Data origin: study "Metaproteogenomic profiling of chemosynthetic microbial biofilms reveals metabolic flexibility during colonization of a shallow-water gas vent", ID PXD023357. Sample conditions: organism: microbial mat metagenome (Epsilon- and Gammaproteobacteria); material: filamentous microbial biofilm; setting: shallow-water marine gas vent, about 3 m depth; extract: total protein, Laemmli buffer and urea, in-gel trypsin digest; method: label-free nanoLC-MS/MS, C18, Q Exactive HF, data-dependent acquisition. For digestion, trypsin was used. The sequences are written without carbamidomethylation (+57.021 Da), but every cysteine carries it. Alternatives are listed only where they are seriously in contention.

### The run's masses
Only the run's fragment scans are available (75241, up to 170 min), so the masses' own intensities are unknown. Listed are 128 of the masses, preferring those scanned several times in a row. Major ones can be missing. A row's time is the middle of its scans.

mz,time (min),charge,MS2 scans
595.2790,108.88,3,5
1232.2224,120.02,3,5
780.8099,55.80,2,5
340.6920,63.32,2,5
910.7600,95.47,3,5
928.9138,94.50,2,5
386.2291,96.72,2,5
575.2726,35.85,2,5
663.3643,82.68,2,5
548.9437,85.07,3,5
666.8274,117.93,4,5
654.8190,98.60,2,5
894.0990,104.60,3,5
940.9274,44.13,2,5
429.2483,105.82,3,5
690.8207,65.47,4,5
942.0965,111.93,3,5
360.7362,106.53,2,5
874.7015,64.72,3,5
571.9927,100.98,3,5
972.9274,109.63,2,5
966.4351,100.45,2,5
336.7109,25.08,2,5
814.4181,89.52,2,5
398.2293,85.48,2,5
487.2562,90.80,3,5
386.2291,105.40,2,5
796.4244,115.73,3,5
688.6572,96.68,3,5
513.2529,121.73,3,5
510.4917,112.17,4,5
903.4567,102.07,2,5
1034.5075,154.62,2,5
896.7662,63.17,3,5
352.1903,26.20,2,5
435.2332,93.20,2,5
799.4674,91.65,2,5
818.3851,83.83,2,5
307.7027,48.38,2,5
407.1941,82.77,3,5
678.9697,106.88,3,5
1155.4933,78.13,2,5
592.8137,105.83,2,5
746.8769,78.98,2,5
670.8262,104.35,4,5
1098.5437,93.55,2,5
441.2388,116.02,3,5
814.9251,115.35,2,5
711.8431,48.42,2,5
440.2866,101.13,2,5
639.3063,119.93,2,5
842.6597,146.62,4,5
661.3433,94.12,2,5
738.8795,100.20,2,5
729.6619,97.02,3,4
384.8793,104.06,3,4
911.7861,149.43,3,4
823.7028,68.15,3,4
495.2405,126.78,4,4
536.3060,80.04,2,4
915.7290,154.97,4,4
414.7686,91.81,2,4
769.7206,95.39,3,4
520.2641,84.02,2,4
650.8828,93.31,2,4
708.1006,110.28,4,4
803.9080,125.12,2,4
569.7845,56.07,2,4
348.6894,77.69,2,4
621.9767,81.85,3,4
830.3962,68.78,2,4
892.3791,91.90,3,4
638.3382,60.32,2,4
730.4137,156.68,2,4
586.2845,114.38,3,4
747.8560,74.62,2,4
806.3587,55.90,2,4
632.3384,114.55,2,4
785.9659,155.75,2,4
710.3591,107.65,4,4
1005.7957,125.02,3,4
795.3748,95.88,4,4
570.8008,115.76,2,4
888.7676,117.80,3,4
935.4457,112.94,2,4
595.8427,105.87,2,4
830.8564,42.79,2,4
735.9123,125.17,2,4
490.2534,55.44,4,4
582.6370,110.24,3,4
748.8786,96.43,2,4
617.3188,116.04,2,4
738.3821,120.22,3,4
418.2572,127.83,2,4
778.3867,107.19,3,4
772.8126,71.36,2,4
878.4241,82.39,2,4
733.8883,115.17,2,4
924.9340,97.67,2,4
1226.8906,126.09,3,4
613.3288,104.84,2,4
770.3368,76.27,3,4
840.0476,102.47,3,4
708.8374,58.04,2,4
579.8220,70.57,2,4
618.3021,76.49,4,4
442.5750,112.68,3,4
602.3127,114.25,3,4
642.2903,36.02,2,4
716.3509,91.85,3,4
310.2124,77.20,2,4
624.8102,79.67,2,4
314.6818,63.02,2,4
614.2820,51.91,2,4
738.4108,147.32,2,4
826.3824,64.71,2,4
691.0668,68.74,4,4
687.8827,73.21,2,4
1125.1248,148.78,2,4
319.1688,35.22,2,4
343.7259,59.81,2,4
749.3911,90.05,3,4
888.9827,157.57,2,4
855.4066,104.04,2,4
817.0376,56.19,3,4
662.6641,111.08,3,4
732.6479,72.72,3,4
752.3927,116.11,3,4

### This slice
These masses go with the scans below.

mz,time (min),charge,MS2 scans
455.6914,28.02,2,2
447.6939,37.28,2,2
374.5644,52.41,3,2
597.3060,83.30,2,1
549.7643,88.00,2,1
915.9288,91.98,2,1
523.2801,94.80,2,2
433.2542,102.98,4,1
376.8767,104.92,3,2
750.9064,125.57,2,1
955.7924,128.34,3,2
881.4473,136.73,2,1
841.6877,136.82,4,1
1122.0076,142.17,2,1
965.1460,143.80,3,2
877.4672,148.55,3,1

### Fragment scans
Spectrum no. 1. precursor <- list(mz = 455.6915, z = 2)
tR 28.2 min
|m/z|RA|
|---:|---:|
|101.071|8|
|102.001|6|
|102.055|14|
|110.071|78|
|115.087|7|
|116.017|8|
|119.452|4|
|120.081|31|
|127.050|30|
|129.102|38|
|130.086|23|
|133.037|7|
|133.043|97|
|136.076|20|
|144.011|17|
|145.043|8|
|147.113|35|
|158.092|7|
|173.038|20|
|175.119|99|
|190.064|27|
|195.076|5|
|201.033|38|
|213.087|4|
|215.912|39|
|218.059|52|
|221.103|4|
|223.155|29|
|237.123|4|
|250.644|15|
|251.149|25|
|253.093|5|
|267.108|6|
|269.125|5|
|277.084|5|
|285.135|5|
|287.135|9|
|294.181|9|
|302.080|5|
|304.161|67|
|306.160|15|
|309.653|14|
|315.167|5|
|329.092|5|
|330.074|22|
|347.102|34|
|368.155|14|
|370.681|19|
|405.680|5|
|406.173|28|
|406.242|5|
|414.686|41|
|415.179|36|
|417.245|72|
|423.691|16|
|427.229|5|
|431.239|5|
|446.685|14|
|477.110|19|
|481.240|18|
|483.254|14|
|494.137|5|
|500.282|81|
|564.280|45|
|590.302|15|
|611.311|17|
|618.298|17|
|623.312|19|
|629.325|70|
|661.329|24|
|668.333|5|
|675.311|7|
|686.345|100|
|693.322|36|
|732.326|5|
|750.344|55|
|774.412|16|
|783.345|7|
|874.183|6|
Hits:
1. CGEM(+15.99)IER: 0.99
Peak labels:
- 175.119: y(1)
- 304.161: y(2)
- 417.245: y(3)
- 564.280: y(4)
- 693.322: y(5)
- 750.344: y(6)
- 218.059: b(2)
- 347.102: b(3)
- 494.137: b(4)
- 158.092: y(1)-NH3
- 287.135: y(2)-NH3
- 500.282: y(4)-CH4SO
- 629.325: y(5)-CH4SO
- 675.311: y(5)-H2O
- 686.345: y(6)-CH4SO
- 329.092: b(3)-H2O
- 133.043: a(1)
- 190.064: a(2)
- 423.691: p-CH4SO++
- 446.685: p-H2O++
- 102.055: imm E

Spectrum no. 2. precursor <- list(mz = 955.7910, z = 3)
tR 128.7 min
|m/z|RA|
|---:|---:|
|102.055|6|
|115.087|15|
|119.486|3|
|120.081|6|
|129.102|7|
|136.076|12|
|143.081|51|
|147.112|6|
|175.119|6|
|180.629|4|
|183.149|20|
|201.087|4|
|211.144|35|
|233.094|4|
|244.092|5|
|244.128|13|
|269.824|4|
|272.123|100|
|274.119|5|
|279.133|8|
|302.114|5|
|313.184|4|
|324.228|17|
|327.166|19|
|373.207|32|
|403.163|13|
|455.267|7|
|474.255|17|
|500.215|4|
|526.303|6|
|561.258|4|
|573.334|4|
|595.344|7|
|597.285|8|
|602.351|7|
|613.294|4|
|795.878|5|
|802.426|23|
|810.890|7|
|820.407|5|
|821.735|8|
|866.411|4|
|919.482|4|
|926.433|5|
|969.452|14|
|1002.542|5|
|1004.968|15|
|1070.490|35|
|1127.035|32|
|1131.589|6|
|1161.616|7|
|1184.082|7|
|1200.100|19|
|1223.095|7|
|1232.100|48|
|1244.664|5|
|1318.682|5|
Hits:
1. AAEMPIIMASTEGGM(+15.99)DIETVAEKTPEK: 0.99
Peak labels:
- 147.112: y(1)
- 373.207: y(3)
- 474.255: y(4)
- 602.351: y(5)
- 802.426: y(7)
- 1002.542: y(9)
- 1131.589: y(10)
- 1244.664: y(11)
- 810.890: y(15)++
- 969.452: y(18)++
- 1004.968: y(19)++
- 1070.490: y(20)++
- 1127.035: y(21)++
- 1232.100: y(23)++
- 143.081: b(2)
- 272.123: b(3)
- 403.163: b(4)
- 500.215: b(5)
- 613.294: b(6)
- 129.102: y(1)-H2O
- 866.411: y(16)-H2O++
- 1200.100: y(23)-CH4SO++
- 1223.095: y(23)-H2O++
- 115.087: a(2)
- 244.128: a(3)
- 183.149: int PI-CO
- 201.087: int AE
- 211.144: int PI
- 244.092: int EGG
- 324.228: int PII
- 455.267: int MPII
- 526.303: int PIIMA
- 102.055: imm E

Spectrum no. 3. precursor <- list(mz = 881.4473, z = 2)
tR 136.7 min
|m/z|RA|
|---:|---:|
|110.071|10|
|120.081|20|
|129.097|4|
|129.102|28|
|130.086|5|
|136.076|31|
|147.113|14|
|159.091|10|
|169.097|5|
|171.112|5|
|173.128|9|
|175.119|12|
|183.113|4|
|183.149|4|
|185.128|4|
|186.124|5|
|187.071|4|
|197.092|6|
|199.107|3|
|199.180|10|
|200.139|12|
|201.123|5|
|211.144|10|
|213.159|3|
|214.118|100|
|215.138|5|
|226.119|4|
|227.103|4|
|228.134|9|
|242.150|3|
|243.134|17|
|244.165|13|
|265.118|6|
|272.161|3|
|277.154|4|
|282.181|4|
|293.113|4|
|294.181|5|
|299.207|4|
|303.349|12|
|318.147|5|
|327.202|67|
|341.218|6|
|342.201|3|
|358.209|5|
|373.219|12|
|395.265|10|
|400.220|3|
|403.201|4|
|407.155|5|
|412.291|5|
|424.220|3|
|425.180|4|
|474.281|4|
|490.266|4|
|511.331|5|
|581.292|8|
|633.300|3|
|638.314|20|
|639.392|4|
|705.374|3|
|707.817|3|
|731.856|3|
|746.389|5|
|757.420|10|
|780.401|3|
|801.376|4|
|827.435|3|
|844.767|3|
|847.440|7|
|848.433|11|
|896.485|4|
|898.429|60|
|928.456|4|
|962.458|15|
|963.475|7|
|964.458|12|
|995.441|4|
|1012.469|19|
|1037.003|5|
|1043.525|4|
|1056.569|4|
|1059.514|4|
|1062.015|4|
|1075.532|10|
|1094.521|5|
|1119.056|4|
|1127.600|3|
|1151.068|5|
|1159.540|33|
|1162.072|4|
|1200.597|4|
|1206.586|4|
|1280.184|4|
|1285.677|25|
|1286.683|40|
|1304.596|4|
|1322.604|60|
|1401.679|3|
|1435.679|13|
Hits:
1. VNLIYFNPYGGTEFK: 0.99
Peak labels:
- 147.113: y(1)
- 294.181: y(2)
- 581.292: y(5)
- 638.314: y(6)
- 801.376: y(7)
- 898.429: y(8)
- 1012.469: y(9)
- 1159.540: y(10)
- 1322.604: y(11)
- 1435.679: y(12)
- 214.118: b(2)
- 327.202: b(3)
- 129.102: y(1)-H2O
- 130.086: y(1)-NH3
- 277.154: y(2)-NH3
- 995.441: y(9)-NH3
- 1304.596: y(11)-H2O
- 197.092: b(2)-NH3
- 847.440: b(7)-NH3
- 186.124: a(2)
- 299.207: a(3)
- 200.139: int NL-CO
- 228.134: int NL
- 318.147: int PYG
- 341.218: int NLI
- 424.220: int IYF
- 425.180: int YFN
- 120.081: imm F
- 136.076: imm Y

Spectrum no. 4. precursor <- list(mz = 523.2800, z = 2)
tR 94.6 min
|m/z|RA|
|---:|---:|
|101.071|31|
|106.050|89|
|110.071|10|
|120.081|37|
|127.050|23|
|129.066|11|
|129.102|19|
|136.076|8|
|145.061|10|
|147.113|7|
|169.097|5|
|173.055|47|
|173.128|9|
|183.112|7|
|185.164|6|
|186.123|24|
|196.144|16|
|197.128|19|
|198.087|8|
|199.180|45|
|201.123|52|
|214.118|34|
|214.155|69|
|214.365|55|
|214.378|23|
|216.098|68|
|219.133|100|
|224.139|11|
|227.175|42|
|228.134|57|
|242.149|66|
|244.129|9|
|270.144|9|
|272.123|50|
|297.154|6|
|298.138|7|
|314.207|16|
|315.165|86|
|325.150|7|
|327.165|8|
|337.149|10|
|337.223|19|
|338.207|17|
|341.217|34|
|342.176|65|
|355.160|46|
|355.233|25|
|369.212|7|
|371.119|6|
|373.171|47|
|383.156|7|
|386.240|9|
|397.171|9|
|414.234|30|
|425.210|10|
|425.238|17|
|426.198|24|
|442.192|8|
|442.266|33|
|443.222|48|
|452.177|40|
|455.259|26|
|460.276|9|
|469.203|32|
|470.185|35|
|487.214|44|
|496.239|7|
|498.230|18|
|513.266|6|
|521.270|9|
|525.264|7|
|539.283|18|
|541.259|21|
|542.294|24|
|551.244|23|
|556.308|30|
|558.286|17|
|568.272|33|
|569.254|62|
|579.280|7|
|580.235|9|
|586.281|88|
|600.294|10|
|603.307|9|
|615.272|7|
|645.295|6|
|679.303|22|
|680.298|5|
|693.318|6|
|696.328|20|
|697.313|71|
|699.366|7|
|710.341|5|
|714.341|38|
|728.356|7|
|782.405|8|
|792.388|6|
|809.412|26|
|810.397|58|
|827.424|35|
Hits:
1. GDVTNVQILS: 0.99
Peak labels:
- 106.050: y(1)
- 219.133: y(2)
- 460.276: y(4)
- 173.055: b(2)
- 272.123: b(3)
- 373.171: b(4)
- 487.214: b(5)
- 586.281: b(6)
- 714.341: b(7)
- 827.424: b(8)
- 201.123: y(2)-H2O
- 314.207: y(3)-H2O
- 442.266: y(4)-H2O
- 355.160: b(4)-H2O
- 469.203: b(5)-H2O
- 470.185: b(5)-NH3
- 568.272: b(6)-H2O
- 569.254: b(6)-NH3
- 696.328: b(7)-H2O
- 697.313: b(7)-NH3
- 809.412: b(8)-H2O
- 810.397: b(8)-NH3
- 145.061: a(2)
- 244.129: a(3)
- 558.286: a(6)
- 186.123: int NV-CO
- 198.087: int TN-H2O
- 199.180: int IL-CO
- 214.118: int NV
- 214.155: int QI-CO
- 216.098: int TN
- 227.175: int IL
- 228.134: int VQ
- 242.149: int QI
- 297.154: int VTN-H2O
- 315.165: int VTN
- 341.217: int VQI
- 342.176: int NVQ
- 355.233: int QIL
- 414.234: int VTNV
- 443.222: int TNVQ
- 455.259: int NVQI
- 101.071: imm Q

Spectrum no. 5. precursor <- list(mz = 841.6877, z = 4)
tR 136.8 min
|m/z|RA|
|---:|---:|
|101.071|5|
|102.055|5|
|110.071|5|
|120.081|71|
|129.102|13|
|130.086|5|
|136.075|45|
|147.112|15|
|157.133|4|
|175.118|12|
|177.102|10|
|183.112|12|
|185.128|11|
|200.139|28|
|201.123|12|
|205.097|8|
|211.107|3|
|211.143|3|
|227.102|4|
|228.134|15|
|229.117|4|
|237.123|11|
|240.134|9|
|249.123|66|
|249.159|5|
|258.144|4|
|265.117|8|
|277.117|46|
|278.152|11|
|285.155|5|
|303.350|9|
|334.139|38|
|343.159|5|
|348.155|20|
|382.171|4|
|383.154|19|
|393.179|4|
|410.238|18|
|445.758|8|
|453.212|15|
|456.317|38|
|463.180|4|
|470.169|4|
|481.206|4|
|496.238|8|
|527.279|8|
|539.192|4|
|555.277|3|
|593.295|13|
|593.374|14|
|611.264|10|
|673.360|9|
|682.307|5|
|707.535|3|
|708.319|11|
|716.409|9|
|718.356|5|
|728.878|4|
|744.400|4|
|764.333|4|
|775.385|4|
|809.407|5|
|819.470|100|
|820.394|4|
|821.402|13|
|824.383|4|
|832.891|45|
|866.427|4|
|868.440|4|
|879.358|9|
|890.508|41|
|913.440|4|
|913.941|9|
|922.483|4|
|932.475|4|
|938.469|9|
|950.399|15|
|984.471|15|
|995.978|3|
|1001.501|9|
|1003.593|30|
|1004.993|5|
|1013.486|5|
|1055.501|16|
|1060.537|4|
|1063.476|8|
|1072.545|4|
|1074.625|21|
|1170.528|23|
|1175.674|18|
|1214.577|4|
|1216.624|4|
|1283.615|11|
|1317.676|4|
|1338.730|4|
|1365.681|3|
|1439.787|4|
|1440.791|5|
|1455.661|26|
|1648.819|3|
Hits:
1. FEGFEVFTTRPDTIQGVTYTALAPEHPIVK: 0.99
Peak labels:
- 147.112: y(1)
- 456.317: y(4)
- 593.374: y(5)
- 819.470: y(7)
- 410.238: y(7)++
- 890.508: y(8)
- 445.758: y(8)++
- 1003.593: y(9)
- 1074.625: y(10)
- 1175.674: y(11)
- 1338.730: y(12)
- 1439.787: y(13)
- 277.117: b(2)
- 334.139: b(3)
- 481.206: b(4)
- 1214.577: b(10)
- 913.440: b(16)++
- 1013.486: b(18)++
- 129.102: y(1)-H2O
- 130.086: y(1)-NH3
- 1004.993: b(18)-NH3++
- 249.123: a(2)
- 453.212: a(4)
- 157.133: int AL-CO
- 177.102: int GF-CO
- 183.112: int VT-H2O
- 185.128: int AL
- 201.123: int VT
- 205.097: int GF
- 211.107: int EV-H2O
- 211.143: int PI
- 227.102: int PE
- 229.117: int EV
- 237.123: int TY-CO
- 240.134: int GVT-H2O
- 258.144: int GVT
- 265.117: int TY
- 285.155: int QGV
- 463.180: int EGFE
- 555.277: int PDTIQ
- 673.360: int PEHPIV
- 101.071: imm Q
- 102.055: imm E
- 110.071: imm H
- 120.081: imm F
- 136.075: imm Y
- 1440.791: y(13) M+1

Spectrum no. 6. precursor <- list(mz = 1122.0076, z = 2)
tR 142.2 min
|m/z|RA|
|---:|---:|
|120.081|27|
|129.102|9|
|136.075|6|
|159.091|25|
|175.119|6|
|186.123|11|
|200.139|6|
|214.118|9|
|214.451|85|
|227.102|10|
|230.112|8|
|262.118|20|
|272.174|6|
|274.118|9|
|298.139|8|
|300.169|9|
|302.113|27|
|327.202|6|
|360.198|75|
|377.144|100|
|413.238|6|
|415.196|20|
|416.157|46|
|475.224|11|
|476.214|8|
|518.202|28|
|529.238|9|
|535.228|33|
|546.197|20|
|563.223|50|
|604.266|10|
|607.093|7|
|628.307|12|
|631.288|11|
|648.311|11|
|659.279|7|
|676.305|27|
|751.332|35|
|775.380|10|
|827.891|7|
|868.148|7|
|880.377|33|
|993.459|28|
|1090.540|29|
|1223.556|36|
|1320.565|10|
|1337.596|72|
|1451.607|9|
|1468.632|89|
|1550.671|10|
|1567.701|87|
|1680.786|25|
Hits:
1. FNDWIVMNTEIEFEDGGAR: 0.99
Peak labels:
- 175.119: y(1)
- 360.198: y(4)
- 475.224: y(5)
- 604.266: y(6)
- 751.332: y(7)
- 880.377: y(8)
- 993.459: y(9)
- 1223.556: y(11)
- 1337.596: y(12)
- 1468.632: y(13)
- 1567.701: y(14)
- 1680.786: y(15)
- 262.118: b(2)
- 377.144: b(3)
- 563.223: b(4)
- 676.305: b(5)
- 775.380: b(6)
- 1320.565: y(12)-NH3
- 1451.607: y(13)-NH3
- 1550.671: y(14)-NH3
- 546.197: b(4)-NH3
- 659.279: b(5)-NH3
- 535.228: a(4)
- 648.311: a(5)
- 272.174: int WI-CO
- 274.118: int DW-CO
- 300.169: int WI
- 302.113: int DW
- 415.196: int DWI
- 416.157: int NDW
- 529.238: int NDWI
- 120.081: imm F
- 159.091: imm W

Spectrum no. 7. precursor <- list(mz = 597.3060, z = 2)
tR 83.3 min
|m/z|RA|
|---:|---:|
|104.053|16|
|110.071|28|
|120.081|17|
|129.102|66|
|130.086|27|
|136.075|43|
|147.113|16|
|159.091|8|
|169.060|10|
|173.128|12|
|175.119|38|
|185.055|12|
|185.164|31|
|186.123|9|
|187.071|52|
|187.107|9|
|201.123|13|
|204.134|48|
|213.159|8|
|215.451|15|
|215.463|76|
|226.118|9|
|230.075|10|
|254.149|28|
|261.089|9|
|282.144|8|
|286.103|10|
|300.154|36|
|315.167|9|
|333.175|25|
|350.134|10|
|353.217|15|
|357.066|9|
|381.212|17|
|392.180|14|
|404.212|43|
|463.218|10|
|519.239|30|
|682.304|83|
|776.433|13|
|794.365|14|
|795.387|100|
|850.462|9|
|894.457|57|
Hits:
1. EGIVLYDAEGK: 0.99
Peak labels:
- 147.113: y(1)
- 204.134: y(2)
- 333.175: y(3)
- 404.212: y(4)
- 519.239: y(5)
- 682.304: y(6)
- 795.387: y(7)
- 894.457: y(8)
- 187.071: b(2)
- 300.154: b(3)
- 129.102: y(1)-H2O
- 130.086: y(1)-NH3
- 186.123: y(2)-H2O
- 187.107: y(2)-NH3
- 315.167: y(3)-H2O
- 169.060: b(2)-H2O
- 282.144: b(3)-H2O
- 381.212: b(4)-H2O
- 185.164: int IV-CO
- 213.159: int IV
- 350.134: int YDA
- 392.180: int LYD
- 463.218: int LYDA
- 136.075: imm Y

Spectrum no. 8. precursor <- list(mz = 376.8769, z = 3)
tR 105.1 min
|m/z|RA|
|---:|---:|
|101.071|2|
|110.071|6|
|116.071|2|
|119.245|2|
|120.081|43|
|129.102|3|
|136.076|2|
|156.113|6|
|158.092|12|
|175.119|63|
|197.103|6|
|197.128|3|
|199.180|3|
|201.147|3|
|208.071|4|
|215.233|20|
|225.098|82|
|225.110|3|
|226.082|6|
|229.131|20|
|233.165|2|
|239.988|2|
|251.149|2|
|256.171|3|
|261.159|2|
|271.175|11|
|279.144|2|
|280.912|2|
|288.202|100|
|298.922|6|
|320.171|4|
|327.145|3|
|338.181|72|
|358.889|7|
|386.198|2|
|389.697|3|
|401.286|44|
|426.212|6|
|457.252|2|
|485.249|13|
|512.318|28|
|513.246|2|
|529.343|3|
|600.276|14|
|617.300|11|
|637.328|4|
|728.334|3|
Hits:
1. SHIFDQLLR: 0.99
Peak labels:
- 175.119: y(1)
- 288.202: y(2)
- 401.286: y(3)
- 201.147: y(3)++
- 529.343: y(4)
- 225.098: b(2)
- 338.181: b(3)
- 485.249: b(4)
- 600.276: b(5)
- 728.334: b(6)
- 158.092: y(1)-NH3
- 271.175: y(2)-NH3
- 512.318: y(4)-NH3
- 320.171: b(3)-H2O
- 197.103: a(2)
- 457.252: a(4)
- 233.165: int IF-CO
- 251.149: int HI
- 261.159: int IF
- 513.246: int HIFD
- 101.071: imm Q
- 110.071: imm H
- 120.081: imm F

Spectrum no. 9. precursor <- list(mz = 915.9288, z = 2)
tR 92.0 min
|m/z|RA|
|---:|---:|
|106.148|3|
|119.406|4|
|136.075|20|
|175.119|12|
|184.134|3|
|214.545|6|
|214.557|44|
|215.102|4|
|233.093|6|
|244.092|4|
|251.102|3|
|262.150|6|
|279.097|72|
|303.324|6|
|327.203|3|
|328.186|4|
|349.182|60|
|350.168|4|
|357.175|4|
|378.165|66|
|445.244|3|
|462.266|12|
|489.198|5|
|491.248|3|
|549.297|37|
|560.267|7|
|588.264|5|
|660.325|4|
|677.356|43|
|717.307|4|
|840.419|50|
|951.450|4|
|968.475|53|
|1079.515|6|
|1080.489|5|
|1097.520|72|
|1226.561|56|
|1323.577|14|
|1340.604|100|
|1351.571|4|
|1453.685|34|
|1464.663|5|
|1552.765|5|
Hits:
1. YDVLNEEQYQSISSR: 0.99
Peak labels:
- 175.119: y(1)
- 262.150: y(2)
- 349.182: y(3)
- 462.266: y(4)
- 549.297: y(5)
- 677.356: y(6)
- 840.419: y(7)
- 968.475: y(8)
- 1097.520: y(9)
- 1226.561: y(10)
- 1340.604: y(11)
- 1453.685: y(12)
- 1552.765: y(13)
- 279.097: b(2)
- 378.165: b(3)
- 491.248: b(4)
- 660.325: y(6)-NH3
- 951.450: y(8)-NH3
- 1079.515: y(9)-H2O
- 1080.489: y(9)-NH3
- 1323.577: y(11)-NH3
- 588.264: b(5)-NH3
- 717.307: b(6)-NH3
- 1351.571: b(11)-H2O
- 1464.663: b(12)-H2O
- 251.102: a(2)
- 350.168: a(3)
- 215.102: int DV
- 244.092: int NE
- 327.203: int VLN
- 328.186: int DVL
- 357.175: int LNE
- 136.075: imm Y

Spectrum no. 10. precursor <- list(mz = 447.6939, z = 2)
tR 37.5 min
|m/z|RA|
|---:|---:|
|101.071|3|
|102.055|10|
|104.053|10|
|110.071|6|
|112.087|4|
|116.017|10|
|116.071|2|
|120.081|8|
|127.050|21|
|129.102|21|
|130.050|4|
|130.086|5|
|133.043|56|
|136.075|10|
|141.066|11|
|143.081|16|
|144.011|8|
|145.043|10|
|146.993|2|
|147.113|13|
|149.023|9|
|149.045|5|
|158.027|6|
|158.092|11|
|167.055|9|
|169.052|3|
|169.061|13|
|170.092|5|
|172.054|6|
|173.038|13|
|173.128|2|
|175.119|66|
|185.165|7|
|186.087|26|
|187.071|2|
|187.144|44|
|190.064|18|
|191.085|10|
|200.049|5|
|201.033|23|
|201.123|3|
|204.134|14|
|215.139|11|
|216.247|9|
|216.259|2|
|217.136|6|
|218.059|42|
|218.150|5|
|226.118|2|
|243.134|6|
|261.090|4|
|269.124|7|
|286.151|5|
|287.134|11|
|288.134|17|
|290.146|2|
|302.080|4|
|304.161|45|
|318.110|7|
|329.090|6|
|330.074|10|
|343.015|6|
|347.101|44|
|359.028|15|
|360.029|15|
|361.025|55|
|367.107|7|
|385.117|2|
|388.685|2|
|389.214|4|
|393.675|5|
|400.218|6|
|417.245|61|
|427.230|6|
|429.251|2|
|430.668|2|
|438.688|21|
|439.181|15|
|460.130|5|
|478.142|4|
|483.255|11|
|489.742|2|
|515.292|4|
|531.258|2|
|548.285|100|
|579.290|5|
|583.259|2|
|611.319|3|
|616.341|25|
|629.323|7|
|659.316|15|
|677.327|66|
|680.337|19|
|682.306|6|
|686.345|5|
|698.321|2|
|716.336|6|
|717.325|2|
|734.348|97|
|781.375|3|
Relative to scan 1, this peptide measures about 16.00 Da lighter. Shared peaks include scan 1's b(2), b(3), y(1), y(2) and y(3). Moved by the same mass: scan 1's b(4) to 478.142, y(4) to 548.285, y(5) to 677.327, y(6) to 734.348.
Hits:
1. CGEMIER: 0.99
Peak labels:
- 175.119: y(1)
- 304.161: y(2)
- 417.245: y(3)
- 548.285: y(4)
- 677.327: y(5)
- 734.348: y(6)
- 218.059: b(2)
- 347.101: b(3)
- 478.142: b(4)
- 158.092: y(1)-NH3
- 286.151: y(2)-H2O
- 287.134: y(2)-NH3
- 400.218: y(3)-NH3
- 531.258: y(4)-NH3
- 659.316: y(5)-H2O
- 716.336: y(6)-H2O
- 717.325: y(6)-NH3
- 200.049: b(2)-H2O
- 329.090: b(3)-H2O
- 460.130: b(4)-H2O
- 133.043: a(1)
- 190.064: a(2)
- 438.688: p-H2O++
- 439.181: p-NH3++
- 169.061: int GE-H2O
- 187.071: int GE
- 215.139: int IE-CO
- 243.134: int IE
- 261.090: int EM
- 318.110: int GEM
- 102.055: imm E
- 104.053: imm M
- 112.087: imm R-NH3

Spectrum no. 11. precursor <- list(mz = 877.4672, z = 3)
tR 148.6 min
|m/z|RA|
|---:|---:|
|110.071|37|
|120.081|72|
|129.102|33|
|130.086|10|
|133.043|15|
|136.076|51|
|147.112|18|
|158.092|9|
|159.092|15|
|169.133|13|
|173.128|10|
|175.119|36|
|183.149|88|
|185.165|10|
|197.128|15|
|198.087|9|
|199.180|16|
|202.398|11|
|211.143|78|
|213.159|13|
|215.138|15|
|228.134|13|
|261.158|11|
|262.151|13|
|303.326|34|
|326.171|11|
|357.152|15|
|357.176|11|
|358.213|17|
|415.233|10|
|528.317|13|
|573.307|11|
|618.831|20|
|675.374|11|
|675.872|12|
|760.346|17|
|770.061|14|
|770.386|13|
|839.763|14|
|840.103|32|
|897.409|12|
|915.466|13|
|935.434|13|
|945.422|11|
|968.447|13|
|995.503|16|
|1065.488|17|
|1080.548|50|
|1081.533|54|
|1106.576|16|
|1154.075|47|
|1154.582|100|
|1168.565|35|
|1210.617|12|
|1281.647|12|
Hits: unassigned

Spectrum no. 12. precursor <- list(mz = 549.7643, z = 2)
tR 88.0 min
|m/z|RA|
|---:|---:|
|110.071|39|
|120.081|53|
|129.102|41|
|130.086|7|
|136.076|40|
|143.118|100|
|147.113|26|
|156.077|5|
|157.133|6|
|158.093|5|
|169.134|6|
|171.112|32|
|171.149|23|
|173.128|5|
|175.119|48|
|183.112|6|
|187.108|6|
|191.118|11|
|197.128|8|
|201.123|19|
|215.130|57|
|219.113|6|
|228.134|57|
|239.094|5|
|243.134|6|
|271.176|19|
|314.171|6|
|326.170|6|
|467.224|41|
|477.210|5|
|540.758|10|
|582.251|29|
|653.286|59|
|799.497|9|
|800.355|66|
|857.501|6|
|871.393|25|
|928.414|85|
Hits:
1. GLGAFADYER: 0.99
Peak labels:
- 175.119: y(1)
- 467.224: y(3)
- 582.251: y(4)
- 653.286: y(5)
- 800.355: y(6)
- 871.393: y(7)
- 928.414: y(8)
- 171.112: b(2)
- 228.134: b(3)
- 158.093: y(1)-NH3
- 143.118: a(2)
- 540.758: p-H2O++
- 191.118: int AF-CO
- 219.113: int AF
- 120.081: imm F
- 136.076: imm Y

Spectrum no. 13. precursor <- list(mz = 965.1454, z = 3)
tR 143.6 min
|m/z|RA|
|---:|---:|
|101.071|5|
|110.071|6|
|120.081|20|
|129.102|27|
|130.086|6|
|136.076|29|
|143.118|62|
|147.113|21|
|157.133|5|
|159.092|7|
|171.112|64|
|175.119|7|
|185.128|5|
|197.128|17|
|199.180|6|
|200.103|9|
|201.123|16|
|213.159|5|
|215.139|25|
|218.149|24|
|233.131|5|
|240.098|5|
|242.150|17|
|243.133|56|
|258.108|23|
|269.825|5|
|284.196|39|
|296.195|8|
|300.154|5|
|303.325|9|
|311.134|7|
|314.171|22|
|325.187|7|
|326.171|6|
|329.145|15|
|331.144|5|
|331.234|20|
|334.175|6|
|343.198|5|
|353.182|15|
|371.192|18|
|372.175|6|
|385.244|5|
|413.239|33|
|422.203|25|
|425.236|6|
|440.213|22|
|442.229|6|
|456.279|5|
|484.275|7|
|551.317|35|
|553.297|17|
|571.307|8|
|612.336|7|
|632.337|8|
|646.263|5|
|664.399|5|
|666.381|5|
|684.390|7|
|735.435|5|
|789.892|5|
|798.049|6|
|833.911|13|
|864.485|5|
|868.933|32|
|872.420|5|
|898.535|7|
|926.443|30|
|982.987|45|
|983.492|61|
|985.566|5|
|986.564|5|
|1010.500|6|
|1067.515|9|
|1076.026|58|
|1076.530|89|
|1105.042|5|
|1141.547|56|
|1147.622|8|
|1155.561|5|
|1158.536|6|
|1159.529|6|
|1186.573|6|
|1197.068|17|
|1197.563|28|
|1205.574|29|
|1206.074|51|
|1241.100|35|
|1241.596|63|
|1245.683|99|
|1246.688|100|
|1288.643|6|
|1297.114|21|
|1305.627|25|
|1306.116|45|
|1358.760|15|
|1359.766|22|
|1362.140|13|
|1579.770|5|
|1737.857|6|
Hits:
1. AVIEAQMWLDASWENREEAIGYLAK: 0.99
Peak labels:
- 147.113: y(1)
- 218.149: y(2)
- 331.234: y(3)
- 551.317: y(5)
- 664.399: y(6)
- 735.435: y(7)
- 864.485: y(8)
- 632.337: y(11)++
- 789.892: y(13)++
- 868.933: y(15)++
- 926.443: y(16)++
- 982.987: y(17)++
- 1076.026: y(18)++
- 1141.547: y(19)++
- 1205.574: y(20)++
- 1241.100: y(21)++
- 1305.627: y(22)++
- 171.112: b(2)
- 284.196: b(3)
- 413.239: b(4)
- 484.275: b(5)
- 612.336: b(6)
- 129.102: y(1)-H2O
- 130.086: y(1)-NH3
- 201.123: y(2)-NH3
- 1067.515: y(18)-NH3++
- 1197.068: y(20)-NH3++
- 1297.114: y(22)-NH3++
- 143.118: a(2)
- 385.244: a(4)
- 456.279: a(5)
- 157.133: int AI-CO
- 185.128: int AI
- 200.103: int AQ
- 213.159: int VI
- 215.139: int IE-CO
- 242.150: int AIG
- 243.133: int IE
- 300.154: int LDA
- 311.134: int EAQ-H2O
- 314.171: int IEA
- 329.145: int EAQ
- 331.144: int AQM
- 334.175: int IGY
- 371.192: int EAIG
- 442.229: int IEAQ
- 101.071: imm Q
- 136.076: imm Y
- 159.092: imm W
- 983.492: y(17)++ M+1
- 1076.530: y(18)++ M+1
- 1197.563: y(20)-NH3++ M+1
- 1206.074: y(20)++ M+1
- 1241.596: y(21)++ M+1

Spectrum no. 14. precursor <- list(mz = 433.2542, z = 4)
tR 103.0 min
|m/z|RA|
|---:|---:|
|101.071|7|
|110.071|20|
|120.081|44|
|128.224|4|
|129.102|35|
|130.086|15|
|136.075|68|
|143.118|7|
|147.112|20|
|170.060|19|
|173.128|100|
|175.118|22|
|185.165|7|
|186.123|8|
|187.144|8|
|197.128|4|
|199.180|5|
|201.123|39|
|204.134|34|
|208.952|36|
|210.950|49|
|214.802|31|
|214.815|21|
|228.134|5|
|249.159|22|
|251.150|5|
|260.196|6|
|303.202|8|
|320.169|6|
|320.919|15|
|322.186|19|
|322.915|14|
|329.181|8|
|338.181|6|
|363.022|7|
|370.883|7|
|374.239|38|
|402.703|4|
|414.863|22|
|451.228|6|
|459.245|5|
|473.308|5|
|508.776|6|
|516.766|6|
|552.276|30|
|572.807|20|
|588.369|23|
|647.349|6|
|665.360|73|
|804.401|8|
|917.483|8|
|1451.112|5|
Hits:
1. ISISEHHIVQIVAVGK: 0.99
Peak labels:
- 147.112: y(1)
- 204.134: y(2)
- 303.202: y(3)
- 374.239: y(4)
- 473.308: y(5)
- 201.123: b(2)
- 804.401: b(7)
- 402.703: b(7)++
- 917.483: b(8)
- 459.245: b(8)++
- 508.776: b(9)++
- 572.807: b(10)++
- 129.102: y(1)-H2O
- 130.086: y(1)-NH3
- 186.123: y(2)-H2O
- 173.128: a(2)
- 228.134: int AVG
- 101.071: imm Q
- 110.071: imm H

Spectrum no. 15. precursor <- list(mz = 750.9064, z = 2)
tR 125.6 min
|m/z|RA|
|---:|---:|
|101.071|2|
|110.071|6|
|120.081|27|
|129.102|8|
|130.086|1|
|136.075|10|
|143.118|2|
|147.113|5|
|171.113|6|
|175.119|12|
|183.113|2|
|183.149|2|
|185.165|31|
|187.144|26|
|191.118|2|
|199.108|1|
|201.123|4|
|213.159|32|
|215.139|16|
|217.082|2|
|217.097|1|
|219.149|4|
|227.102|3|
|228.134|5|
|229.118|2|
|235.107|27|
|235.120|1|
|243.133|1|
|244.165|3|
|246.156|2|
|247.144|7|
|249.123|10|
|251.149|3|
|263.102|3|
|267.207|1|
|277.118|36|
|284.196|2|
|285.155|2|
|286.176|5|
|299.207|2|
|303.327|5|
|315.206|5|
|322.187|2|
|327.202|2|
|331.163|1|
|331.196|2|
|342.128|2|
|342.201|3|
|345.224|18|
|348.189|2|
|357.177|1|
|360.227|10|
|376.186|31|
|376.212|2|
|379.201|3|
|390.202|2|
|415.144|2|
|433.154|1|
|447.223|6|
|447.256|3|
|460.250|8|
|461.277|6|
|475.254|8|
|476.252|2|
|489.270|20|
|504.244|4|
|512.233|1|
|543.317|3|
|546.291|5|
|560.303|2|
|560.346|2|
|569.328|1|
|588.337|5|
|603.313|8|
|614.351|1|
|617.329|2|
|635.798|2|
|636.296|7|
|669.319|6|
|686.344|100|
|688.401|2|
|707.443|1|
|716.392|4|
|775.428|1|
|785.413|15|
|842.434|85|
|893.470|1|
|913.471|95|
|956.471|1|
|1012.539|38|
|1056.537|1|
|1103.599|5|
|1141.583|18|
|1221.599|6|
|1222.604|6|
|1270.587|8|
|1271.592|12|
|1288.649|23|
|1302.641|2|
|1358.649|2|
Hits:
1. IVFEVAGVPEDVAR: 0.99
Peak labels:
- 175.119: y(1)
- 246.156: y(2)
- 345.224: y(3)
- 460.250: y(4)
- 686.344: y(6)
- 785.413: y(7)
- 842.434: y(8)
- 913.471: y(9)
- 1012.539: y(10)
- 1141.583: y(11)
- 1288.649: y(12)
- 213.159: b(2)
- 360.227: b(3)
- 489.270: b(4)
- 588.337: b(5)
- 716.392: b(7)
- 669.319: y(6)-NH3
- 185.165: a(2)
- 461.277: a(4)
- 560.346: a(5)
- 688.401: a(7)
- 143.118: int VA-CO
- 171.113: int VA
- 199.108: int PE-CO
- 201.123: int EV-CO
- 219.149: int VF-CO
- 227.102: int PE
- 228.134: int VAG
- 229.118: int EV
- 247.144: int VF
- 249.123: int FE-CO
- 277.118: int FE
- 327.202: int VAGV
- 342.128: int PED
- 357.177: int EVAG
- 376.186: int VFE
- 447.223: int FEVA
- 475.254: int VFEV
- 512.233: int PEDVA
- 120.081: imm F

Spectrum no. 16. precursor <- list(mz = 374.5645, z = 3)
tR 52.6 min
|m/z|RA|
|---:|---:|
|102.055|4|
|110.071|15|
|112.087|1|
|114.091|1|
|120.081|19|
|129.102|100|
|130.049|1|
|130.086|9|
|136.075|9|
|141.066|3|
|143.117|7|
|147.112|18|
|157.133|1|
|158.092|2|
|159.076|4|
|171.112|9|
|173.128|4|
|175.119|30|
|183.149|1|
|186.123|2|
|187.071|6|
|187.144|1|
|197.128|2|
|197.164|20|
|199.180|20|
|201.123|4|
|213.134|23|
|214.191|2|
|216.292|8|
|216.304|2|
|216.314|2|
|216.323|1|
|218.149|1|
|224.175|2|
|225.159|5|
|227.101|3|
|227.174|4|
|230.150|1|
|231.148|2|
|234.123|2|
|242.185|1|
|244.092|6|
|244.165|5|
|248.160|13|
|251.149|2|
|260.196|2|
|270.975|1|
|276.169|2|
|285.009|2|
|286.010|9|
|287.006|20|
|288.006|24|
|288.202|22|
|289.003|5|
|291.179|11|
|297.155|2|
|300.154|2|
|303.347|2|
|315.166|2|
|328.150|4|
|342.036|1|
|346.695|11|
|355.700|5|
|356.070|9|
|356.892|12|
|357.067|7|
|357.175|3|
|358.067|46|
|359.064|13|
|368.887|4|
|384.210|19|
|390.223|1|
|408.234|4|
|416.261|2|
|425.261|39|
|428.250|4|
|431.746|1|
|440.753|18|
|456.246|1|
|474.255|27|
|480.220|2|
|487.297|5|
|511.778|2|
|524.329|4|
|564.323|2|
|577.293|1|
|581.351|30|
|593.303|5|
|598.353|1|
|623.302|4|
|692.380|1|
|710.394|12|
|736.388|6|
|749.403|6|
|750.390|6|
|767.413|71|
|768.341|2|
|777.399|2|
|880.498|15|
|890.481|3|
Hits: not identified

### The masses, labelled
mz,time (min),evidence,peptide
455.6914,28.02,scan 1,CGEM(+15.99)IER
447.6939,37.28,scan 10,CGEMIER
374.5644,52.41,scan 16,unlabelled
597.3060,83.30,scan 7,EGIVLYDAEGK
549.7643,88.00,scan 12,GLGAFADYER
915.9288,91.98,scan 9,YDVLNEEQYQSISSR
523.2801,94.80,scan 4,GDVTNVQILS
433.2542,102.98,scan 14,ISISEHHIVQIVAVGK
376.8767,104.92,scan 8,SHIFDQLLR
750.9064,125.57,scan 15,IVFEVAGVPEDVAR
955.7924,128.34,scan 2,AAEMPIIMASTEGGM(+15.99)DIETVAEKTPEK
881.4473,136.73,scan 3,VNLIYFNPYGGTEFK
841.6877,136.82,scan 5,FEGFEVFTTRPDTIQGVTYTALAPEHPIVK
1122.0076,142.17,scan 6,FNDWIVMNTEIEFEDGGAR
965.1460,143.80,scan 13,AVIEAQMWLDASWENREEAIGYLAK
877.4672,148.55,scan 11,unlabelled